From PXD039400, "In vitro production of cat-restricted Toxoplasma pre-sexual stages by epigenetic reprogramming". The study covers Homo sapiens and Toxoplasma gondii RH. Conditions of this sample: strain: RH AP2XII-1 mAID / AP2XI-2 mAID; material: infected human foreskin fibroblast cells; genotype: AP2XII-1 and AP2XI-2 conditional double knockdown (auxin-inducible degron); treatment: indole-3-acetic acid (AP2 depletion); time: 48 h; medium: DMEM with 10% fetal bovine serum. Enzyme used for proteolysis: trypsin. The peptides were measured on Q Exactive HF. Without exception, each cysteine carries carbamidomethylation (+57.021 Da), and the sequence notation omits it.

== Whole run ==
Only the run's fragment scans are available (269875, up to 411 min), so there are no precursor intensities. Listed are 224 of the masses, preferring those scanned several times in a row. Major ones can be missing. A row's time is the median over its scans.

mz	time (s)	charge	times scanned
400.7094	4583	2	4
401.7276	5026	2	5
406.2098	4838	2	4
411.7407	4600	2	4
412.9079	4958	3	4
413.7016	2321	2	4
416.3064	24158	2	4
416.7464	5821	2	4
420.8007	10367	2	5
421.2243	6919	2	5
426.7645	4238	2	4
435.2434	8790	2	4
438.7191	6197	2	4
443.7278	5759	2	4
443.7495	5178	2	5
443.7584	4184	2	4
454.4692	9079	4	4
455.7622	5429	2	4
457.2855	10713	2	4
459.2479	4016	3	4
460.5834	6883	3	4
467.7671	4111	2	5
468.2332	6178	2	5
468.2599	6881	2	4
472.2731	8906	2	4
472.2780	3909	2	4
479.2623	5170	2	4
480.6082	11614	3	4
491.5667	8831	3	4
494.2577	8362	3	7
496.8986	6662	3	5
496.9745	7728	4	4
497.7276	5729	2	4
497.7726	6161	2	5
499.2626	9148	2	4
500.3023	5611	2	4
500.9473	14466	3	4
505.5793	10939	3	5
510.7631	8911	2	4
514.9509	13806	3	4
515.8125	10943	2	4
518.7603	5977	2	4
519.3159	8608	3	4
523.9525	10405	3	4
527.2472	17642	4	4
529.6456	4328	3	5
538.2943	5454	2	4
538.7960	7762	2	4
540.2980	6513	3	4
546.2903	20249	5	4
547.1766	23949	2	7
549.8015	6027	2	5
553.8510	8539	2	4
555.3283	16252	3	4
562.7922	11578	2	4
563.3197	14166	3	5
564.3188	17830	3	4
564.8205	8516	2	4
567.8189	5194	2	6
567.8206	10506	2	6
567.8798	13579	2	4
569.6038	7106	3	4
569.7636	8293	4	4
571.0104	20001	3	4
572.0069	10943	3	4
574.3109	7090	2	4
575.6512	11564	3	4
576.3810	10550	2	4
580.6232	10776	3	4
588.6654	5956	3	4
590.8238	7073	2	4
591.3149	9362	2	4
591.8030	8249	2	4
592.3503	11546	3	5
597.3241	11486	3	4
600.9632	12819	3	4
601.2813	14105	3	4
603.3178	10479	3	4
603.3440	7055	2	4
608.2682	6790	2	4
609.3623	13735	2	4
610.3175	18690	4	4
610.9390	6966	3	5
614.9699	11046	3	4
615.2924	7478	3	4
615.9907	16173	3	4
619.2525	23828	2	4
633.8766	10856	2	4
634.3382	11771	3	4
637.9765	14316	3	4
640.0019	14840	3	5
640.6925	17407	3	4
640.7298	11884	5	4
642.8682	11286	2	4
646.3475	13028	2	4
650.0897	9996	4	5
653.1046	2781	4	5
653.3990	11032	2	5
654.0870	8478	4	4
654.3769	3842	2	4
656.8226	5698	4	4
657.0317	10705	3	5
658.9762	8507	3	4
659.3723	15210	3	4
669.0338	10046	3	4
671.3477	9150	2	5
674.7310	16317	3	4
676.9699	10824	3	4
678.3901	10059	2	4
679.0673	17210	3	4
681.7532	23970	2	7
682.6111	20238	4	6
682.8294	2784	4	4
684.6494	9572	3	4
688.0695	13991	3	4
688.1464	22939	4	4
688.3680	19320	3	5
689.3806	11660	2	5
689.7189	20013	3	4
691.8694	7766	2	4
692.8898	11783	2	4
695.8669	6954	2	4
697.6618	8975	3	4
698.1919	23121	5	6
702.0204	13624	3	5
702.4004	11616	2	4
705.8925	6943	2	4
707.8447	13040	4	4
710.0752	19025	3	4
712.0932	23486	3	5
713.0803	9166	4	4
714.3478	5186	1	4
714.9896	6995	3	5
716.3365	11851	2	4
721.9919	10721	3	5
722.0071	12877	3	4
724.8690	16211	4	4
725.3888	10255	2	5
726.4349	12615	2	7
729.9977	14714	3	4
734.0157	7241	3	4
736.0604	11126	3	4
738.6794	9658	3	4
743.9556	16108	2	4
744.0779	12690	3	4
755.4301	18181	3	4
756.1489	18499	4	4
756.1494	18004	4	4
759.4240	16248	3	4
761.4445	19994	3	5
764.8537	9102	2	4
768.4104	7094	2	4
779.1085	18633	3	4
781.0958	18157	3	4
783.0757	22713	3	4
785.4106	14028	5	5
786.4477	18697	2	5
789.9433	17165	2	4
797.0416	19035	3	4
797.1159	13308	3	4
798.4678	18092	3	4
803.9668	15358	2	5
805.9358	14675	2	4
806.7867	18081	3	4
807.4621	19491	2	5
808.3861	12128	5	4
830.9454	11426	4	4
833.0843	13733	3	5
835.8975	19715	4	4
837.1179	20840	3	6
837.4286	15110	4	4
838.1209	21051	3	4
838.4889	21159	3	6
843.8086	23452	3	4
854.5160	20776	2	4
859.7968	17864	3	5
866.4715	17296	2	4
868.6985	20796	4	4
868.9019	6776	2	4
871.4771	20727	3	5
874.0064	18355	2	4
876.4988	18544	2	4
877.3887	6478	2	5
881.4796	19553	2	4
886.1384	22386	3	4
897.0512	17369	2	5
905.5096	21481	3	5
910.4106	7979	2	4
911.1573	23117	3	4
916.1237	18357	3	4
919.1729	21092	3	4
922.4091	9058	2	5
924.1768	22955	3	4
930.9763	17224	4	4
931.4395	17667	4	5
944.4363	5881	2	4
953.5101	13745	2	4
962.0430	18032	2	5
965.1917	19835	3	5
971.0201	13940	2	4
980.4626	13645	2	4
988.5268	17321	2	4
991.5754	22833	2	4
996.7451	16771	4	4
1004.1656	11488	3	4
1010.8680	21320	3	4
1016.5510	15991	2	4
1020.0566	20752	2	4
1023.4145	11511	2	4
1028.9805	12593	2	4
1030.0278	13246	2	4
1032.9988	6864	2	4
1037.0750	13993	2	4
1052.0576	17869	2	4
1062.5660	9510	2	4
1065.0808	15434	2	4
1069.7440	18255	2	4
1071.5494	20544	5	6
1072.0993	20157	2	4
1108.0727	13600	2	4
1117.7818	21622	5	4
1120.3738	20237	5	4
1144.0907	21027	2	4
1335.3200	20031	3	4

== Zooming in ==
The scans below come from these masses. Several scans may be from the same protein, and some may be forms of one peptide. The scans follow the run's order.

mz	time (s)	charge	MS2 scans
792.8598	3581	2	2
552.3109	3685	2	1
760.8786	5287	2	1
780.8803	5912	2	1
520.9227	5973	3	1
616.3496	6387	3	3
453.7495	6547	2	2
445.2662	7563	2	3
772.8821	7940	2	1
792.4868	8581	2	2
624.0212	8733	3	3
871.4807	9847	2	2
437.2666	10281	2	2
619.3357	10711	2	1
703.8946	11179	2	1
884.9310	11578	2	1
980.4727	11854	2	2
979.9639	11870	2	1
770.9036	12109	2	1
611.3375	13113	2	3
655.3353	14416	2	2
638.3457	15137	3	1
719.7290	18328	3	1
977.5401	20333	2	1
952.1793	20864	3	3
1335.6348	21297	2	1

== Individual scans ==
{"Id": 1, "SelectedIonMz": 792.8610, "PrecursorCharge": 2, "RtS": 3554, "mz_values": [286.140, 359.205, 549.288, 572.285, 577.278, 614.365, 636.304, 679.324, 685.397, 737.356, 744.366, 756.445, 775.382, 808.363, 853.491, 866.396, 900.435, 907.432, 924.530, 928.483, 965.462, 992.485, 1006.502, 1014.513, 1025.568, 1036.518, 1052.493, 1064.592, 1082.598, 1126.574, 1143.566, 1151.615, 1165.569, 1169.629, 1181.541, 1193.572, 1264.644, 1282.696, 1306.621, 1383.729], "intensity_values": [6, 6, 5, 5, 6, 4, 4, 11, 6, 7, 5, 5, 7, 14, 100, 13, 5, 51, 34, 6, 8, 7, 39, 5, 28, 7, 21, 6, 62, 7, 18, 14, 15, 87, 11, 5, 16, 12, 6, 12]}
Identified fragments: y6 636.30, y7 +T 737.36, y8 +E 866.40, y9 +V 965.46, y10 +S 1052.49, y11 +E 1181.54
Putative peptide: AETTESVETAMTDAK picked at isotope +1
Confidence in the match: highly likely, 90%
Source protein: Queuine tRNA-ribosyltransferase (BN1205_085485, V5BF03, Toxoplasma gondii)

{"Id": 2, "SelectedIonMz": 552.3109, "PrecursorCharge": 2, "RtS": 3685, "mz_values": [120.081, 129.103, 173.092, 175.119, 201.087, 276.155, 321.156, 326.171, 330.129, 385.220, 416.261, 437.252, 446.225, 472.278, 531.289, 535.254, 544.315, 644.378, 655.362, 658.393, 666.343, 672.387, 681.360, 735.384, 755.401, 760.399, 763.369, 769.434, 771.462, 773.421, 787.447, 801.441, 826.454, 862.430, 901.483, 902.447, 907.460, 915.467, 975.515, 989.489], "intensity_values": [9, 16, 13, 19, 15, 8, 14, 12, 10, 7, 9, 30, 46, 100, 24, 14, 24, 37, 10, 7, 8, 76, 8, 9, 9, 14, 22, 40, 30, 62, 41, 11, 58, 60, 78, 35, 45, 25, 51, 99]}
Identified fragments: y1 +R 175.12, y6 658.39, y8 +MW 975.52, b3 +KMW 446.23, y7-H2O 826.45
Putative peptide: KMWLDAIAR
Confidence in the match: about even, 45%
Alternative assignments: KGSTAKENIR, less likely, 10%
The fragments do not clearly separate these candidates.
Source protein: PH domain-containing protein (BN1205_040050, A0A125YKZ0, Toxoplasma gondii), if the peptide is right

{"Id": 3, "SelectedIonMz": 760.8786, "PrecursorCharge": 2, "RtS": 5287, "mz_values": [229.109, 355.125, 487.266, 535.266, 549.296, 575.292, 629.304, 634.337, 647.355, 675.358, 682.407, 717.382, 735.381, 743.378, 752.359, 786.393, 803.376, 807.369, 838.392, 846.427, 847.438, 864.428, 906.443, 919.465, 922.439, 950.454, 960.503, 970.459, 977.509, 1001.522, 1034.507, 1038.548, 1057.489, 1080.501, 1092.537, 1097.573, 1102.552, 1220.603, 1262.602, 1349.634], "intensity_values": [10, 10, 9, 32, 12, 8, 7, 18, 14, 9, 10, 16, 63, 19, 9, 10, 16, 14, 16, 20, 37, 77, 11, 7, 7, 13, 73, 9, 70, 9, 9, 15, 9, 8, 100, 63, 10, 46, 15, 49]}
Identified fragments: y4 535.27, y5 +V 634.34, y6 +T 735.38, y7 +E 864.43, y8 +L 977.51, y9 +D 1092.54, y10 +Q 1220.60, y11 +E 1349.63, y6-H2O 717.38, y7-H2O 846.43
Putative peptide: AVEQDLETVSLCR picked at isotope +1
Confidence in the match: almost certain, 99%
Source protein: Translin family protein (TGRH88_046310, A0A7J6JZU7, Toxoplasma gondii)

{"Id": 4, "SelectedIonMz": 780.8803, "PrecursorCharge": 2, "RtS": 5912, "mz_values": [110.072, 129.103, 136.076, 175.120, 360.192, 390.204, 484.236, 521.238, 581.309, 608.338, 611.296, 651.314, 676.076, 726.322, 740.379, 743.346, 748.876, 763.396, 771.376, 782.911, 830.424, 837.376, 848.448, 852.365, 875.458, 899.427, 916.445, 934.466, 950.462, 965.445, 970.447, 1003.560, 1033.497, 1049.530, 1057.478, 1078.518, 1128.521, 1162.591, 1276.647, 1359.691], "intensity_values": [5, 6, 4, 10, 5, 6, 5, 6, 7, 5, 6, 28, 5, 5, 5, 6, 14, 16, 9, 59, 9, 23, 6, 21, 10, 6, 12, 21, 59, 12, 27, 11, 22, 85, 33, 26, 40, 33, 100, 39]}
Identified fragments: y1 +R 175.12, y5 651.31, y7 +AD 837.38, y8 +L 950.46, y9 +V 1049.53, y11 +NI 1276.65, b5 611.30, y12-CH4SO 1359.69, prec-CH4SO(2+) 748.88, immonium H 110.07
Putative peptide: HM[Oxidation]NIVLADAEEFR
Confidence in the match: almost certain, 99%
Source protein: Sm protein B (BN1205_007500, A0A125YHJ8, Toxoplasma gondii)

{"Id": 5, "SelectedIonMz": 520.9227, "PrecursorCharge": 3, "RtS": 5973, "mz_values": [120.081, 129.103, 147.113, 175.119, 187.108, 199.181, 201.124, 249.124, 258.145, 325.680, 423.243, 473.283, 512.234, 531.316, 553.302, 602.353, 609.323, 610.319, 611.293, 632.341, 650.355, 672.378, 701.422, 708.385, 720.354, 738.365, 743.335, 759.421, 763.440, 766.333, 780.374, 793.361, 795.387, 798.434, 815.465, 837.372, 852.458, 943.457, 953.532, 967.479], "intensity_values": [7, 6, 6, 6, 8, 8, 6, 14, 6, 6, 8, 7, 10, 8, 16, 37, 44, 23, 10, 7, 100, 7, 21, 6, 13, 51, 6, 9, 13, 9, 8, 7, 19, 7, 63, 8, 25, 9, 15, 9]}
The same neutral mass as scan 4, in a different charge state. The peaks in common include that scan's b5, y1 and y7.
Identified fragments: y1 +R 175.12, y6 766.33, y7 +A 837.37, b4 512.23, b5 +V 611.29, immonium F 120.08
Putative peptide: HM[Oxidation]NIVLADAEEFR
Confidence in the match: highly likely, 90%
Source protein: Sm protein B (BN1205_007500, A0A125YHJ8, Toxoplasma gondii)
Probably mixed in: LLNVAAEALK, charge 2, m/z 521.32; its peaks: y1 147.11, y5 531.32, y6 602.35, y7 701.42, y8 815.47

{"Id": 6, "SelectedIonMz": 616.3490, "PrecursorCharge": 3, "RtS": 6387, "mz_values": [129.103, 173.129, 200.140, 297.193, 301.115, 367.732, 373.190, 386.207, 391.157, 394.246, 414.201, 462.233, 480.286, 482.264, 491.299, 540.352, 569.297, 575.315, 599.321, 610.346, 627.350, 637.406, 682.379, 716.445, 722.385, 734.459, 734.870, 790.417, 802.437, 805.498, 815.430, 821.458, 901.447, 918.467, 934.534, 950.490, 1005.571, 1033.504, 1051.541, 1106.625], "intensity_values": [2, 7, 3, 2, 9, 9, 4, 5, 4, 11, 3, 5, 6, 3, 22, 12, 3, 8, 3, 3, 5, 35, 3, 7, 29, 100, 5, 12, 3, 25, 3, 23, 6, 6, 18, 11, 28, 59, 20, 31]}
Identified fragments: y5 540.35, y6 +P 637.41, y7 +P 734.46, y7(2+) 367.73, y8 +A 805.50, y9 +E 934.53, y10 +A 1005.57, y11 +T 1106.63, b3 +GEN 301.12, b4 +I 414.20, b16(2+) 802.44, y1-H2O 129.10, a4 386.21, internal AK 200.14, internal PAK 297.19, internal PPAK 394.25, internal PPPAK 491.30
Putative peptide: GENILTLTAEAPPPAKPK
Confidence in the match: almost certain, 99%
Source protein: Sm protein B (BN1205_007500, A0A125YHJ8, Toxoplasma gondii)

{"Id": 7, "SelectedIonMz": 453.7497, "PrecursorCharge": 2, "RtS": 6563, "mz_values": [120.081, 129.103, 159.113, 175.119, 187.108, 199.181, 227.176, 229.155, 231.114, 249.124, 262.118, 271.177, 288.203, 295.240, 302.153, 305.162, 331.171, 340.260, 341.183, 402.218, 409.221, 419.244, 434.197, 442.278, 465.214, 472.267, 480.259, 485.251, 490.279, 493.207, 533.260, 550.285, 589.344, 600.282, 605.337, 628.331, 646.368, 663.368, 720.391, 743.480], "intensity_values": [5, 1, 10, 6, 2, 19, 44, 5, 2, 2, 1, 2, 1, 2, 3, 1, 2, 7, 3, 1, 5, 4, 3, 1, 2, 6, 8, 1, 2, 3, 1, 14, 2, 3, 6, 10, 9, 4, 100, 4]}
Identified fragments: y1 +R 175.12, y2 +I 288.20, y3 +M 419.24, y4 +M 550.29, y5 +L 663.37, y6 +G 720.39, b2 +SV 187.11, y2-NH3 271.18, y3-NH3 402.22, y4-NH3 533.26, a2 159.11, internal GLM 302.15
Putative peptide: SVGLMMIR
Confidence in the match: almost certain, 99%
Source protein: Sm protein B (BN1205_007500, A0A125YHJ8, Toxoplasma gondii)

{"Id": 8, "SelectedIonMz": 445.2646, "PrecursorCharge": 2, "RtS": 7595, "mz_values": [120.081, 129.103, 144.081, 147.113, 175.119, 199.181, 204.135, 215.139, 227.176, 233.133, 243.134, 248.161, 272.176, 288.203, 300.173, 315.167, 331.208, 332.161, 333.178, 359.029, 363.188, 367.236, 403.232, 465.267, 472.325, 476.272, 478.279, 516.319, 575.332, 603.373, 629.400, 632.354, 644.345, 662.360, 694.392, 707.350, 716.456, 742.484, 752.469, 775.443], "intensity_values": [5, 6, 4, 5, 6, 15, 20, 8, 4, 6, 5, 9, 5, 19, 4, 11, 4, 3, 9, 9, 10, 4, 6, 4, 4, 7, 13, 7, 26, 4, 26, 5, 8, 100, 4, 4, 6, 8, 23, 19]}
Identified fragments: y1 +R 175.12, y2 +L 288.20, y3 +D 403.23, y4 +L 516.32, y5 +L 629.40, y6 +L 742.48, a2 233.13
Putative peptide: M[Oxidation]LLLDLR
Confidence in the match: highly likely, 95%
Source protein: Translin family protein (TGRH88_046310, A0A7J6JZU7, Toxoplasma gondii)

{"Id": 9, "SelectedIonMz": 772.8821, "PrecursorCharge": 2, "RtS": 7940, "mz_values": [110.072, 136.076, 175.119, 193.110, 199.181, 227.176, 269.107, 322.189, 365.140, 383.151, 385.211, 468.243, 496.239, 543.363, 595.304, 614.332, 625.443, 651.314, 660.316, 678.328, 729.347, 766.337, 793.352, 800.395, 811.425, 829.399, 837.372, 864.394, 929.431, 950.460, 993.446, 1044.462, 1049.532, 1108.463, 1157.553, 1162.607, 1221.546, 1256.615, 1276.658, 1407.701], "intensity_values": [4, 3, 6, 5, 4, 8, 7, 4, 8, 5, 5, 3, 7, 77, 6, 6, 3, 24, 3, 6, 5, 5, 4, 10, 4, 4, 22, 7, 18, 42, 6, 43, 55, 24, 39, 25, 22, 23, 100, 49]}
Relative to scan 4, this peptide measures about 16.00 Da lighter. Shared peaks include that scan's y1, y5, y7, y8, y9 and y11. Shifted by that mass: scan 4's b5 to 595.30.
Identified fragments: y1 +R 175.12, y2 +F 322.19, y5 +AEE 651.31, y6 +D 766.34, y7 +A 837.37, y8 +L 950.46, y9 +V 1049.53, y10 +I 1162.61, y11 +N 1276.66, y12 +M 1407.70, b2 +HM 269.11, b3 +N 383.15, b4 +I 496.24, b5 +V 595.30, b3-H2O 365.14, a4 468.24, immonium H 110.07
Putative peptide: HMNIVLADAEEFR
Confidence in the match: almost certain, 99%
Source protein: Sm protein B (BN1205_007500, A0A125YHJ8, Toxoplasma gondii)

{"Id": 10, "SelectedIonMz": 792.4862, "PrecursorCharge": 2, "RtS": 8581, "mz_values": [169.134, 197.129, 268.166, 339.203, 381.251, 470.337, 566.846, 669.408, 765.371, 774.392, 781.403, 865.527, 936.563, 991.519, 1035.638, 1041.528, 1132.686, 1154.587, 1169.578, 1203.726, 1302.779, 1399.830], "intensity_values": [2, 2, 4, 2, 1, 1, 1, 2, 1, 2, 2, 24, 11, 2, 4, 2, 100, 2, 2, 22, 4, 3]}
Identified fragments: y7 669.41, y9 +PV 865.53, y10 +A 936.56, y11 +V 1035.64, y12 +P 1132.69, y12(2+) 566.85, y13 +A 1203.73, y14 +V 1302.78, y15 +P 1399.83, b4 381.25, internal PV-CO 169.13, internal PV 197.13, internal APV 268.17, internal APVA 339.20
Putative peptide: LAPVAPVAPVGLAGPVR
Confidence in the match: almost certain, 99%
Source protein: Sm protein B (BN1205_007500, A0A125YHJ8, Toxoplasma gondii)

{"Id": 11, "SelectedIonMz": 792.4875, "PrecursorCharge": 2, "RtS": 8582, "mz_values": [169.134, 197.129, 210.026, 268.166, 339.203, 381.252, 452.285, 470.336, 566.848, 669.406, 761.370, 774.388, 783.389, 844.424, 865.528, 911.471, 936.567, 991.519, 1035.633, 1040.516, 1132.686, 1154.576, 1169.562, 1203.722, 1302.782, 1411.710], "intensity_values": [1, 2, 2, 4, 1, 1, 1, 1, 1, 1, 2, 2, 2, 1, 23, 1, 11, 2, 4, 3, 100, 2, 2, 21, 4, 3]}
The same precursor as scan 10 and at about the same time. Recurring here: that scan's y7, y9, y10, y11, y12, y12(2+), y13 and y14.
Identified fragments: y7 669.41, y9 +PV 865.53, y10 +A 936.57, y11 +V 1035.63, y12 +P 1132.69, y12(2+) 566.85, y13 +A 1203.72, y14 +V 1302.78, b4 381.25, b5 +A 452.29, internal PV-CO 169.13, internal PV 197.13, internal APV 268.17, internal APVA 339.20
Putative peptide: LAPVAPVAPVGLAGPVR
Confidence in the match: highly likely, 90%
Source protein: Sm protein B (BN1205_007500, A0A125YHJ8, Toxoplasma gondii)

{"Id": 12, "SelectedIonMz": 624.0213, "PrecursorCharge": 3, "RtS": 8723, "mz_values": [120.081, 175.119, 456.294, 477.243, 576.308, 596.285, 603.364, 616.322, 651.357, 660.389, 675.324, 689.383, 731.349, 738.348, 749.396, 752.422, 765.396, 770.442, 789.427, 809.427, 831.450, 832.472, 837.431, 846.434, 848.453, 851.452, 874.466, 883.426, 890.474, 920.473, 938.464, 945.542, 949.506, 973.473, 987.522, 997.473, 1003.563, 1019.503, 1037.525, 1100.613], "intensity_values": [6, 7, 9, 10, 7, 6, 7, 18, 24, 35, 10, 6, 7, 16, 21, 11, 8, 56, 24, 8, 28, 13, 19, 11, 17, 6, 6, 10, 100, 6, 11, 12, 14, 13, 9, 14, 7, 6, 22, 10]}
Identified fragments: y1 +R 175.12, y4 +PAL 456.29, y5 +F 603.36, y6 +G 660.39, y7 +E 789.43, y8 +T 890.47, y9 +I 1003.56, y10 +P 1100.61, y14(2+) 765.40, b7 770.44, immonium F 120.08
Putative peptide: KLVAETQPITEGFPALR
Confidence in the match: almost certain, 99%
Source protein: Translin family protein (TGRH88_046310, A0A7J6JZU7, Toxoplasma gondii)

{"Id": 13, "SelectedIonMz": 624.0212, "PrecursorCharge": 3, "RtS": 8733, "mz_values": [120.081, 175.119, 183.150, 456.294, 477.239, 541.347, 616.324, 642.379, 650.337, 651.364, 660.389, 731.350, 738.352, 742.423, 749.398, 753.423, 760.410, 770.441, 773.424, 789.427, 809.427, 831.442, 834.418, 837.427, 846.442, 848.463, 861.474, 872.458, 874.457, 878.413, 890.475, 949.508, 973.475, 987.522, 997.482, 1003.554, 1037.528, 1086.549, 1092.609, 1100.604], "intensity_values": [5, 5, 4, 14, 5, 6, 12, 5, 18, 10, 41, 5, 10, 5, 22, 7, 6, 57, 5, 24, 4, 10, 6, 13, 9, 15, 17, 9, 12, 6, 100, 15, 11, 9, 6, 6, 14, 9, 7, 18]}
The same precursor as scan 12 and at about the same time. The peaks in common include scan 12's b7, y1, y4, y6, y7, y8, y9 and y10.
Identified fragments: y1 +R 175.12, y4 +PAL 456.29, y6 +GF 660.39, y7 +E 789.43, y8 +T 890.48, y9 +I 1003.55, y10 +P 1100.60, b6 642.38, b7 +Q 770.44, b16(2+) 848.46, y8-H2O 872.46, b7-NH3 753.42, immonium F 120.08
Putative peptide: KLVAETQPITEGFPALR
Confidence in the match: almost certain, 99%
Source protein: Translin family protein (TGRH88_046310, A0A7J6JZU7, Toxoplasma gondii)

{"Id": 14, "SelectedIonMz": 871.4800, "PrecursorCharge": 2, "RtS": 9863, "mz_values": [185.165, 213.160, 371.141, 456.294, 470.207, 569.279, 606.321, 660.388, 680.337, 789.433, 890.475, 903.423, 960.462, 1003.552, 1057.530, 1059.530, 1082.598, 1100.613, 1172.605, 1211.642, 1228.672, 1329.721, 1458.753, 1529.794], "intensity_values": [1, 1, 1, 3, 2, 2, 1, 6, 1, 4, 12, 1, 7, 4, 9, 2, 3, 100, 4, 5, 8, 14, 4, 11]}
Compared with scan 13, the neutral mass is about 128.10 Da lighter. Recurring here: scan 13's y4, y6, y7, y8, y9 and y10.
Identified fragments: y4 456.29, y6 +GF 660.39, y7 +E 789.43, y8 +T 890.48, y9 +I 1003.55, y10 +P 1100.61, y11 +Q 1228.67, y12 +T 1329.72, y13 +E 1458.75, y14 +A 1529.79, b2 +LV 213.16, y10-H2O 1082.60, y11-NH3 1211.64, y11-NH3(2+) 606.32, a2 185.17
Putative peptide: LVAETQPITEGFPALR
Confidence in the match: almost certain, 99%
Source protein: Translin family protein (TGRH88_046310, A0A7J6JZU7, Toxoplasma gondii)

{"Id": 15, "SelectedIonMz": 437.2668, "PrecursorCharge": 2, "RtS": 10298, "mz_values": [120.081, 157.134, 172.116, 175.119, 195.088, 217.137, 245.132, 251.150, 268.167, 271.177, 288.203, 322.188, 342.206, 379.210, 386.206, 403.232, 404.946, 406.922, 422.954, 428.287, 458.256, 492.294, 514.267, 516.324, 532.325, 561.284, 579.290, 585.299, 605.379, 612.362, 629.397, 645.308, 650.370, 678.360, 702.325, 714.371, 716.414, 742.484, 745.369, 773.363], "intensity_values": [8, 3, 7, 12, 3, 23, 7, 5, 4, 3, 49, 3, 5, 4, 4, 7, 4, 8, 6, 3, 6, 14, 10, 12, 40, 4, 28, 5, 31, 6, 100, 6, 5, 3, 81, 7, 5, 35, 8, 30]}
Against scan 8, the neutral mass is about 16.00 Da lighter. Recurring here: scan 8's y1, y2, y3, y5 and y6.
Identified fragments: y1 +R 175.12, y2 +L 288.20, y3 +D 403.23, y5 +LL 629.40, y6 +L 742.48, b2 +ML 245.13, y2-NH3 271.18, y3-NH3 386.21, a2 217.14, internal LLD 342.21
Putative peptide: MLLLDLR
Confidence in the match: highly likely, 95%
Source protein: Translin family protein (TGRH88_046310, A0A7J6JZU7, Toxoplasma gondii)

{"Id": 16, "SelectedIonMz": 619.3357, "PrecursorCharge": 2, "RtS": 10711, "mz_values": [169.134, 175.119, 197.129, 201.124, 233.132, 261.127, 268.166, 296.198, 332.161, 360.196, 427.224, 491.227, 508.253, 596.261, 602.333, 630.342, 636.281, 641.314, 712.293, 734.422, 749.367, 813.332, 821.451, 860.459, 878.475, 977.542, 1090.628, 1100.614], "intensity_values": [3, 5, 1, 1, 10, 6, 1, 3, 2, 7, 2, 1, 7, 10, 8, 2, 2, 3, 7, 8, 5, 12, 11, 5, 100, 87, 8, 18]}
Identified fragments: y1 +R 175.12, y4 +AFD 508.25, y6 +LL 734.42, y7 +S 821.45, y8 +G 878.48, y9 +V 977.54, y10 +L 1090.63, b2 +M[Oxidation]L 261.13, b3 +V 360.20, y4-NH3 491.23, y8-H2O 860.46, b2-CH4SO 197.13, b3-CH4SO 296.20, a2 233.13, internal SL 201.12
Putative peptide: M[Oxidation]LVGSLLAFDR
Confidence in the match: almost certain, 99%
Source protein: Sm protein B (BN1205_007500, A0A125YHJ8, Toxoplasma gondii)

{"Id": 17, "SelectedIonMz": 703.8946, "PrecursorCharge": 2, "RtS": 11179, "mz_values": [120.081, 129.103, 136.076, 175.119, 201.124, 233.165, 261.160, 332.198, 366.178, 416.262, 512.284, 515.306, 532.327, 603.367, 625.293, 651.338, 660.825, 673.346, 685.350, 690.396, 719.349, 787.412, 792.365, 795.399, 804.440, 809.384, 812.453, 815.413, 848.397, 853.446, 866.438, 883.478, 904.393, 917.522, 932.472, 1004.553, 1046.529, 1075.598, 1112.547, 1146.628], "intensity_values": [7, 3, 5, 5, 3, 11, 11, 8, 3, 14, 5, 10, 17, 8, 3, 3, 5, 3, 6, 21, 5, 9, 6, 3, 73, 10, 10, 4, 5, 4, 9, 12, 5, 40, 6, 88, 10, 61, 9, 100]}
Identified fragments: y1 +R 175.12, y4 +PLF 532.33, y5 +A 603.37, y6 +S 690.40, y8 +IN 917.52, y9 +S 1004.55, y10 +A 1075.60, y11 +A 1146.63, b2 +LF 261.16, b3 +A 332.20, y4-NH3 515.31, a2 233.17, internal SI 201.12, immonium F 120.08
Putative peptide: LFAASINSAPLFR
Confidence in the match: almost certain, 99%
Source protein: Queuine tRNA-ribosyltransferase (BN1205_085485, V5BF03, Toxoplasma gondii)

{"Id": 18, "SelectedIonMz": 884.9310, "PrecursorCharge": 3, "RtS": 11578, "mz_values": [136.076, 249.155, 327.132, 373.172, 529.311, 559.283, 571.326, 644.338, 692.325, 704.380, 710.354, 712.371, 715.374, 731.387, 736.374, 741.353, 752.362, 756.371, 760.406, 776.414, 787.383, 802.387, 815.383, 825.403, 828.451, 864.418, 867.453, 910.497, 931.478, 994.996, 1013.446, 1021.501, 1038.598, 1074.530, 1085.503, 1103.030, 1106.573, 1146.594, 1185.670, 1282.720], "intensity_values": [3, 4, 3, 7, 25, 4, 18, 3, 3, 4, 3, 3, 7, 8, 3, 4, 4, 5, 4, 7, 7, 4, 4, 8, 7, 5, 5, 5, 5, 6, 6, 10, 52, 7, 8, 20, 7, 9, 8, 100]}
Identified fragments: no ion series assigned
Putative peptide: no confident match

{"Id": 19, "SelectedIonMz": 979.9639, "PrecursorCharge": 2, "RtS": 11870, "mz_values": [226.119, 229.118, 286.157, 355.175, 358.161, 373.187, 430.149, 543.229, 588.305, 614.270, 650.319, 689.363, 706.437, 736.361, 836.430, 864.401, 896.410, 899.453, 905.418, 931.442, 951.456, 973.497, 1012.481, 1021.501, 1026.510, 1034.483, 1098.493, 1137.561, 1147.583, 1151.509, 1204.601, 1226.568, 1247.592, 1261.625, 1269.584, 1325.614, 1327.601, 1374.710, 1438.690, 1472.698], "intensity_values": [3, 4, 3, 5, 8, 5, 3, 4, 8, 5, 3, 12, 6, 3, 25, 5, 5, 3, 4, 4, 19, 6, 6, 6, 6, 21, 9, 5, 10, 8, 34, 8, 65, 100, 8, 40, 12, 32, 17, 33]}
Identified fragments: y5 588.31, y6 +T 689.36, y7 +F 836.43, y8 +D 951.46, y9 +M[Oxidation] 1098.49, y12 +GGL 1325.61, y13 +L 1438.69, b2 +VE 229.12, b3 +E 358.16, y10-CH4SO 1147.58, y11-CH4SO 1204.60, y12-CH4SO 1261.63, y13-CH4SO 1374.71
Putative peptide: VEEYLGGLM[Oxidation]DFTGELNR
Confidence in the match: almost certain, 99%
Source protein: Translin family protein (TGRH88_046310, A0A7J6JZU7, Toxoplasma gondii)

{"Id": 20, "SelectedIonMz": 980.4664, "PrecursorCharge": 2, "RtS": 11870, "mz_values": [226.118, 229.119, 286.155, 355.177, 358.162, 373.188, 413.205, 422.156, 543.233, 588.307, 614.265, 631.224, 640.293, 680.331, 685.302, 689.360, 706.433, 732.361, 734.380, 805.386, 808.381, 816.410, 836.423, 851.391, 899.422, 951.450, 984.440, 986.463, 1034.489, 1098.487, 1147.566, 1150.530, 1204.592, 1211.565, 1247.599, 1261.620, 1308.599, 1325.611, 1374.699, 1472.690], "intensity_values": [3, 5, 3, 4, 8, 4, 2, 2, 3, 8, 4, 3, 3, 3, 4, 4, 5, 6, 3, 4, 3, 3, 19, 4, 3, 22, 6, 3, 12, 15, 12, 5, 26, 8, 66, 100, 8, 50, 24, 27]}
Identified fragments: y5 588.31, y6 +T 689.36, y7 +F 836.42, y8 +D 951.45, y9 +M[Oxidation] 1098.49, y10 +L 1211.57, y12 +GG 1325.61, b2 +VE 229.12, b3 +E 358.16, y9-CH4SO 1034.49, y10-CH4SO 1147.57, y11-CH4SO 1204.59, y12-CH4SO 1261.62, y12-NH3 1308.60, y13-CH4SO 1374.70, internal EEY 422.16
Putative peptide: VEEYLGGLM[Oxidation]DFTGELNR picked at isotope +1
Confidence in the match: almost certain, 99%
Source protein: Translin family protein (TGRH88_046310, A0A7J6JZU7, Toxoplasma gondii)

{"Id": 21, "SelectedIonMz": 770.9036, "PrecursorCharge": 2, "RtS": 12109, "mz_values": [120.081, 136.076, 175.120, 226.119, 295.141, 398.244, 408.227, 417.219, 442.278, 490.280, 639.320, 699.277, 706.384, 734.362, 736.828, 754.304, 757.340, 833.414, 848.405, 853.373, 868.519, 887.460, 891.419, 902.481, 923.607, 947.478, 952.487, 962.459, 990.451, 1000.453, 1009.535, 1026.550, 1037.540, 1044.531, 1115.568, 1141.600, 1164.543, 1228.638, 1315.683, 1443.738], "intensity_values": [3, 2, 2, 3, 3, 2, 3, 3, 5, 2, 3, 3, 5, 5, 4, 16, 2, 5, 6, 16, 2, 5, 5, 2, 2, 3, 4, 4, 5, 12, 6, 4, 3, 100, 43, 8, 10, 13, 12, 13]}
Identified fragments: y1 +R 175.12, y5 734.36, y6 +N 848.41, y7 +V 947.48, y8 +P 1044.53, y9 +A 1115.57, y10 +L 1228.64, y11 +S 1315.68, y13 +GA 1443.74, b3 +PGA 226.12, b4-H2O 295.14, b5-H2O 408.23
Putative peptide: PGASLAPVNWMEIR
Confidence in the match: almost certain, 99%
Source protein: pyruvate carboxylase (TGRH88_026910, A0A7J6K8Z0, Toxoplasma gondii)

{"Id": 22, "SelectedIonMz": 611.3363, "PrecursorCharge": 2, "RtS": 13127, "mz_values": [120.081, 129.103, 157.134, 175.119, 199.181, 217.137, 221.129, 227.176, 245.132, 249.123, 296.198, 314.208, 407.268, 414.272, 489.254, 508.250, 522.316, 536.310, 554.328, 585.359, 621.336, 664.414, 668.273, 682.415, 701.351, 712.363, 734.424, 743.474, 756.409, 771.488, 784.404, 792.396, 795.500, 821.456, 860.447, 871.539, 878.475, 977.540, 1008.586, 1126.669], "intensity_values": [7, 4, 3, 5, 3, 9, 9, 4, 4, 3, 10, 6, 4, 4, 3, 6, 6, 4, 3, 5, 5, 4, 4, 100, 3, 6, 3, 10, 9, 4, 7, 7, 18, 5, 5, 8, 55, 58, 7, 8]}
Relative to scan 16, the neutral mass is about 16.00 Da lighter. The peaks in common include that scan's y1, y4, y6, y7, y8 and y9. Shifted by that mass: scan 16's b2 to 245.13.
Identified fragments: y1 +R 175.12, y4 +AFD 508.25, y5 +L 621.34, y6 +L 734.42, y7 +S 821.46, y8 +G 878.48, y9 +V 977.54, b2 +ML 245.13, a2 217.14, internal SLL-H2O 296.20, internal SLL 314.21, immonium F 120.08
Putative peptide: MLVGSLLAFDR
Confidence in the match: almost certain, 99%
Source protein: Sm protein B (BN1205_007500, A0A125YHJ8, Toxoplasma gondii)

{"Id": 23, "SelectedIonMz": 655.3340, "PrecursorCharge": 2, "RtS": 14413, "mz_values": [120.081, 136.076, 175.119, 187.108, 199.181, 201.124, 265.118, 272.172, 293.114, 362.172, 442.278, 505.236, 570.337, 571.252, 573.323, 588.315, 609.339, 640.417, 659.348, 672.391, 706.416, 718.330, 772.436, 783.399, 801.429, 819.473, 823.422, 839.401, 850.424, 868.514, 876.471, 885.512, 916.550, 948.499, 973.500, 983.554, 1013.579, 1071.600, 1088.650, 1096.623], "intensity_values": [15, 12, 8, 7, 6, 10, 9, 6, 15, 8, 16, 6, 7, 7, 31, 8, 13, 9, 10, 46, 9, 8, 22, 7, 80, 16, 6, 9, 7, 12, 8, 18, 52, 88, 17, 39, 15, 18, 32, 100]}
Identified fragments: y1 +R 175.12, y2 +P 272.17, y4 +GL 442.28, y5 +M 573.32, y6 +V 672.39, y7 +E 801.43, y8 +F 948.50, b3 +DVF 362.17, a2 187.11, immonium F 120.08
Putative peptide: DVFFEVMGLPR
Confidence in the match: almost certain, 99%
Source protein: pyruvate carboxylase (TGRH88_026910, A0A7J6K8Z0, Toxoplasma gondii)

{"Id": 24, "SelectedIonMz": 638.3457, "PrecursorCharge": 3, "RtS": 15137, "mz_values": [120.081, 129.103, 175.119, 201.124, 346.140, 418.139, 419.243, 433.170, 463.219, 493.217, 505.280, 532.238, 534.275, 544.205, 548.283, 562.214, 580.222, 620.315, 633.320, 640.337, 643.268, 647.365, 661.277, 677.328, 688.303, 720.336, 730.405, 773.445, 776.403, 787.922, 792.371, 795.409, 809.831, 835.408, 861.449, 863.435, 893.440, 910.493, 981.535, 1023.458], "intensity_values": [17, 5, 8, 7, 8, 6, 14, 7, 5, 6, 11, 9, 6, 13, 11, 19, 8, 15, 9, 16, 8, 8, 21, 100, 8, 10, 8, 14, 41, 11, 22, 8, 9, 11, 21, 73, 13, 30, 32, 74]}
Identified fragments: y7 773.45, y8 +H 910.49, y9 +A 981.54, y1-H2O 129.10, immonium F 120.08
Putative peptide: LPEGFAFAVAHTLVESPK
Confidence in the match: about even, 60%
Source protein: GHMP kinase, N-terminal domain-containing protein (BN1205_025730, B6KJ89, Toxoplasma gondii), if the peptide is right
Probably mixed in: ESFTDVLVCSVGDNMLK, charge 3, m/z 638.64; its peaks: y4 505.28, b5 580.22, y6 677.33, y8 863.44, y9 1023.46

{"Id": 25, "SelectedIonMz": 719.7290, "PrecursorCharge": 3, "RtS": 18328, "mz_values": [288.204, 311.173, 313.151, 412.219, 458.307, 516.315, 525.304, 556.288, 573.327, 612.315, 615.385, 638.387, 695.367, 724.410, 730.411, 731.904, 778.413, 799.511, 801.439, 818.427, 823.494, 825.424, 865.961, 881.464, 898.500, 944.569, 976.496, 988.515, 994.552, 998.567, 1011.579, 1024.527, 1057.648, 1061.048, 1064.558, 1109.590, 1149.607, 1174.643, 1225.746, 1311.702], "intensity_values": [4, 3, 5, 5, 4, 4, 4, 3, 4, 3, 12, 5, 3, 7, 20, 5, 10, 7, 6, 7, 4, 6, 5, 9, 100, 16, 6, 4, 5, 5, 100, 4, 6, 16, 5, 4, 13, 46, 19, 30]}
Identified fragments: y2 +LR 288.20, y4 +VA 458.31, y9 1011.58, y10 +Y 1174.64, y11 +H 1311.70, y9-NH3 994.55, b4-H2O 311.17
Putative peptide: GLSAVAAYLHYPDIIDVALR
Confidence in the match: highly likely, 90%
Source protein: pyruvate carboxylase (TGRH88_026910, A0A7J6K8Z0, Toxoplasma gondii)
Probably mixed in: IPGSAVLIFNVHVIDFHNPADVVEIR, charge 4, m/z 718.64; its peaks: y4 516.32, b6 525.30, y5 615.39, b7 638.39, y6 730.41, y7 801.44, y8 898.50

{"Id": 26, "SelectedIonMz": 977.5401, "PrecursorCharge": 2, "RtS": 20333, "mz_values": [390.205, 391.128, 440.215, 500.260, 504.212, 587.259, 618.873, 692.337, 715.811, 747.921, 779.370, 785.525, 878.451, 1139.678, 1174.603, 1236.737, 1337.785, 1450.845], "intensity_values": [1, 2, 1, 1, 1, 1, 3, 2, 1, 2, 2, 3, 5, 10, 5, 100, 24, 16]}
Identified fragments: y7 785.53, y11 1139.68, y12 +P 1236.74, y12(2+) 618.87, y13 +T 1337.79, y14 +L 1450.85, b4 391.13, b5 +L 504.21, b5-CH4SO 440.22
Putative peptide: DM[Oxidation]AGLLTPPAADLLISALR
Confidence in the match: highly likely, 90%
Source protein: pyruvate carboxylase (TGRH88_026910, A0A7J6K8Z0, Toxoplasma gondii)

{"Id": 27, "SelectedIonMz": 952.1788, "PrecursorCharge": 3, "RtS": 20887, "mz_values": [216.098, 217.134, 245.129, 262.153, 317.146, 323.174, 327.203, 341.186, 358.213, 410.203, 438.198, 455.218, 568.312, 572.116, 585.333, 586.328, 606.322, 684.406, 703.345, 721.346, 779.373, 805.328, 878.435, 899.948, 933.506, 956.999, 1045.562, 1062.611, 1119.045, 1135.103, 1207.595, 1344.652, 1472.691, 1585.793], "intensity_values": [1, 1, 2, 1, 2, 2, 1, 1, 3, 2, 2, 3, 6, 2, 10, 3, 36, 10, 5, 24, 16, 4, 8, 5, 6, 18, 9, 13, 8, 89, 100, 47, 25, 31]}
Identified fragments: y6 606.32, y7 +N[Deamidated] 721.35, y11 1207.60, y12 +H 1344.65, y14 +LQ 1585.79, y16(2+) +NV 899.95, y20(2+) 1135.10, y7-H2O 703.35, b4-H2O 341.19, b5-H2O 455.22, b6-H2O 568.31, internal TN 216.10, internal PF-CO 217.13, internal PF 245.13, internal TTN 317.15, internal LNV 327.20, internal IPF 358.21, internal PFILNV 684.41
Putative peptide: GVTTNIPFILNVLQHPEFLN[Deamidated]GTATTR
Confidence in the match: highly likely, 90%
Source protein: pyruvate carboxylase (TGRH88_026910, A0A7J6K8Z0, Toxoplasma gondii)

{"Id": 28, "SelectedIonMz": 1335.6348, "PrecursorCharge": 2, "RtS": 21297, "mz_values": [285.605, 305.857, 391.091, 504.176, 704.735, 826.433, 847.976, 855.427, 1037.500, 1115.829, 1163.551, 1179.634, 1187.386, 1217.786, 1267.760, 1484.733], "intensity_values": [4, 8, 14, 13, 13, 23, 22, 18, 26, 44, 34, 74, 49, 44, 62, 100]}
Identified fragments: y6 826.43, y12 1484.73, b3 +DCD 391.09, b4 +L 504.18
Putative peptide: DCDLVSSVFYPAVFDEYQQFLK
Confidence in the match: about even, 60%
Source protein: pyruvate carboxylase (TGRH88_026910, A0A7J6K8Z0, Toxoplasma gondii), if the peptide is right

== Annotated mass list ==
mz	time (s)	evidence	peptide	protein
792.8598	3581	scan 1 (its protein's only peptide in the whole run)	AETTESVETAMTDAK picked at isotope +1	Queuine tRNA-ribosyltransferase (V5BF03) (rests on one peptide)
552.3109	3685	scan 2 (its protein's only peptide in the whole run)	KMWLDAIAR (only a guess)	PH domain-containing protein (A0A125YKZ0), if the peptide is right (rests on one peptide)
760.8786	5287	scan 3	AVEQDLETVSLCR picked at isotope +1	Translin family protein (A0A7J6JZU7)
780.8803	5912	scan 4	HM[Oxidation]NIVLADAEEFR	Sm protein B (A0A125YHJ8)
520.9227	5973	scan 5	HM[Oxidation]NIVLADAEEFR	Sm protein B (A0A125YHJ8)
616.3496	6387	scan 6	GENILTLTAEAPPPAKPK	Sm protein B (A0A125YHJ8)
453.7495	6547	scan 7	SVGLMMIR	Sm protein B (A0A125YHJ8)
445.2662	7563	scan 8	M[Oxidation]LLLDLR	Translin family protein (A0A7J6JZU7)
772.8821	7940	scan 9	HMNIVLADAEEFR	Sm protein B (A0A125YHJ8)
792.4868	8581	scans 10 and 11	LAPVAPVAPVGLAGPVR	Sm protein B (A0A125YHJ8)
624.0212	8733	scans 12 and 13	KLVAETQPITEGFPALR	Translin family protein (A0A7J6JZU7)
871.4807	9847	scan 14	LVAETQPITEGFPALR	Translin family protein (A0A7J6JZU7)
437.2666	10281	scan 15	MLLLDLR	Translin family protein (A0A7J6JZU7)
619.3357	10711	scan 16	M[Oxidation]LVGSLLAFDR	Sm protein B (A0A125YHJ8)
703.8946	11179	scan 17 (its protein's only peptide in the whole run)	LFAASINSAPLFR	Queuine tRNA-ribosyltransferase (V5BF03) (rests on one peptide)
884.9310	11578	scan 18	unlabelled	-
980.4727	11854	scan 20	VEEYLGGLM[Oxidation]DFTGELNR picked at isotope +1	Translin family protein (A0A7J6JZU7)
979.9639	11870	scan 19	VEEYLGGLM[Oxidation]DFTGELNR	Translin family protein (A0A7J6JZU7)
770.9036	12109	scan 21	PGASLAPVNWMEIR	pyruvate carboxylase (A0A7J6K8Z0)
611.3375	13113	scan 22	MLVGSLLAFDR	Sm protein B (A0A125YHJ8)
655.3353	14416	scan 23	DVFFEVMGLPR	pyruvate carboxylase (A0A7J6K8Z0)
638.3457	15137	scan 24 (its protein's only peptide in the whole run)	LPEGFAFAVAHTLVESPK (uncertain)	GHMP kinase, N-terminal domain-containing protein (B6KJ89), if the peptide is right (rests on one peptide)
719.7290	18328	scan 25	GLSAVAAYLHYPDIIDVALR	pyruvate carboxylase (A0A7J6K8Z0)
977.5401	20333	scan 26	DM[Oxidation]AGLLTPPAADLLISALR	pyruvate carboxylase (A0A7J6K8Z0)
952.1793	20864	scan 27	GVTTNIPFILNVLQHPEFLN[Deamidated]GTATTR	pyruvate carboxylase (A0A7J6K8Z0)
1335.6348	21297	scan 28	DCDLVSSVFYPAVFDEYQQFLK (uncertain)	pyruvate carboxylase (A0A7J6K8Z0), if the peptide is right

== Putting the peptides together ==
- Scans 1 and 17: 2 peptides of Queuine tRNA-ribosyltransferase (BN1205_085485, V5BF03, Toxoplasma gondii). These scans cover residues 443-457 and 632-644 of its 911 residues.
- Scans 3, 8, 12, 13, 14, 15, 19 and 20: 5 peptides of Translin family protein (TGRH88_046310, A0A7J6JZU7, Toxoplasma gondii). These scans cover residues 104-120, 158-174, 180-192 and 202-208 of its 266 residues.
- Scans 4, 5, 6, 7, 9, 10, 11, 16 and 22: 5 peptides of Sm protein B (BN1205_007500, A0A125YHJ8, Toxoplasma gondii). These scans cover residues 25-48, 71-96 and 120-136 of its 169 residues.
- Scans 21, 23, 25, 26 and 27: 5 peptides of pyruvate carboxylase (TGRH88_026910, A0A7J6K8Z0, Toxoplasma gondii). These scans cover residues 262-281, 637-662, 956-974, 1192-1205 and 1288-1298 of its 1391 residues. Scan 28 may belong here too.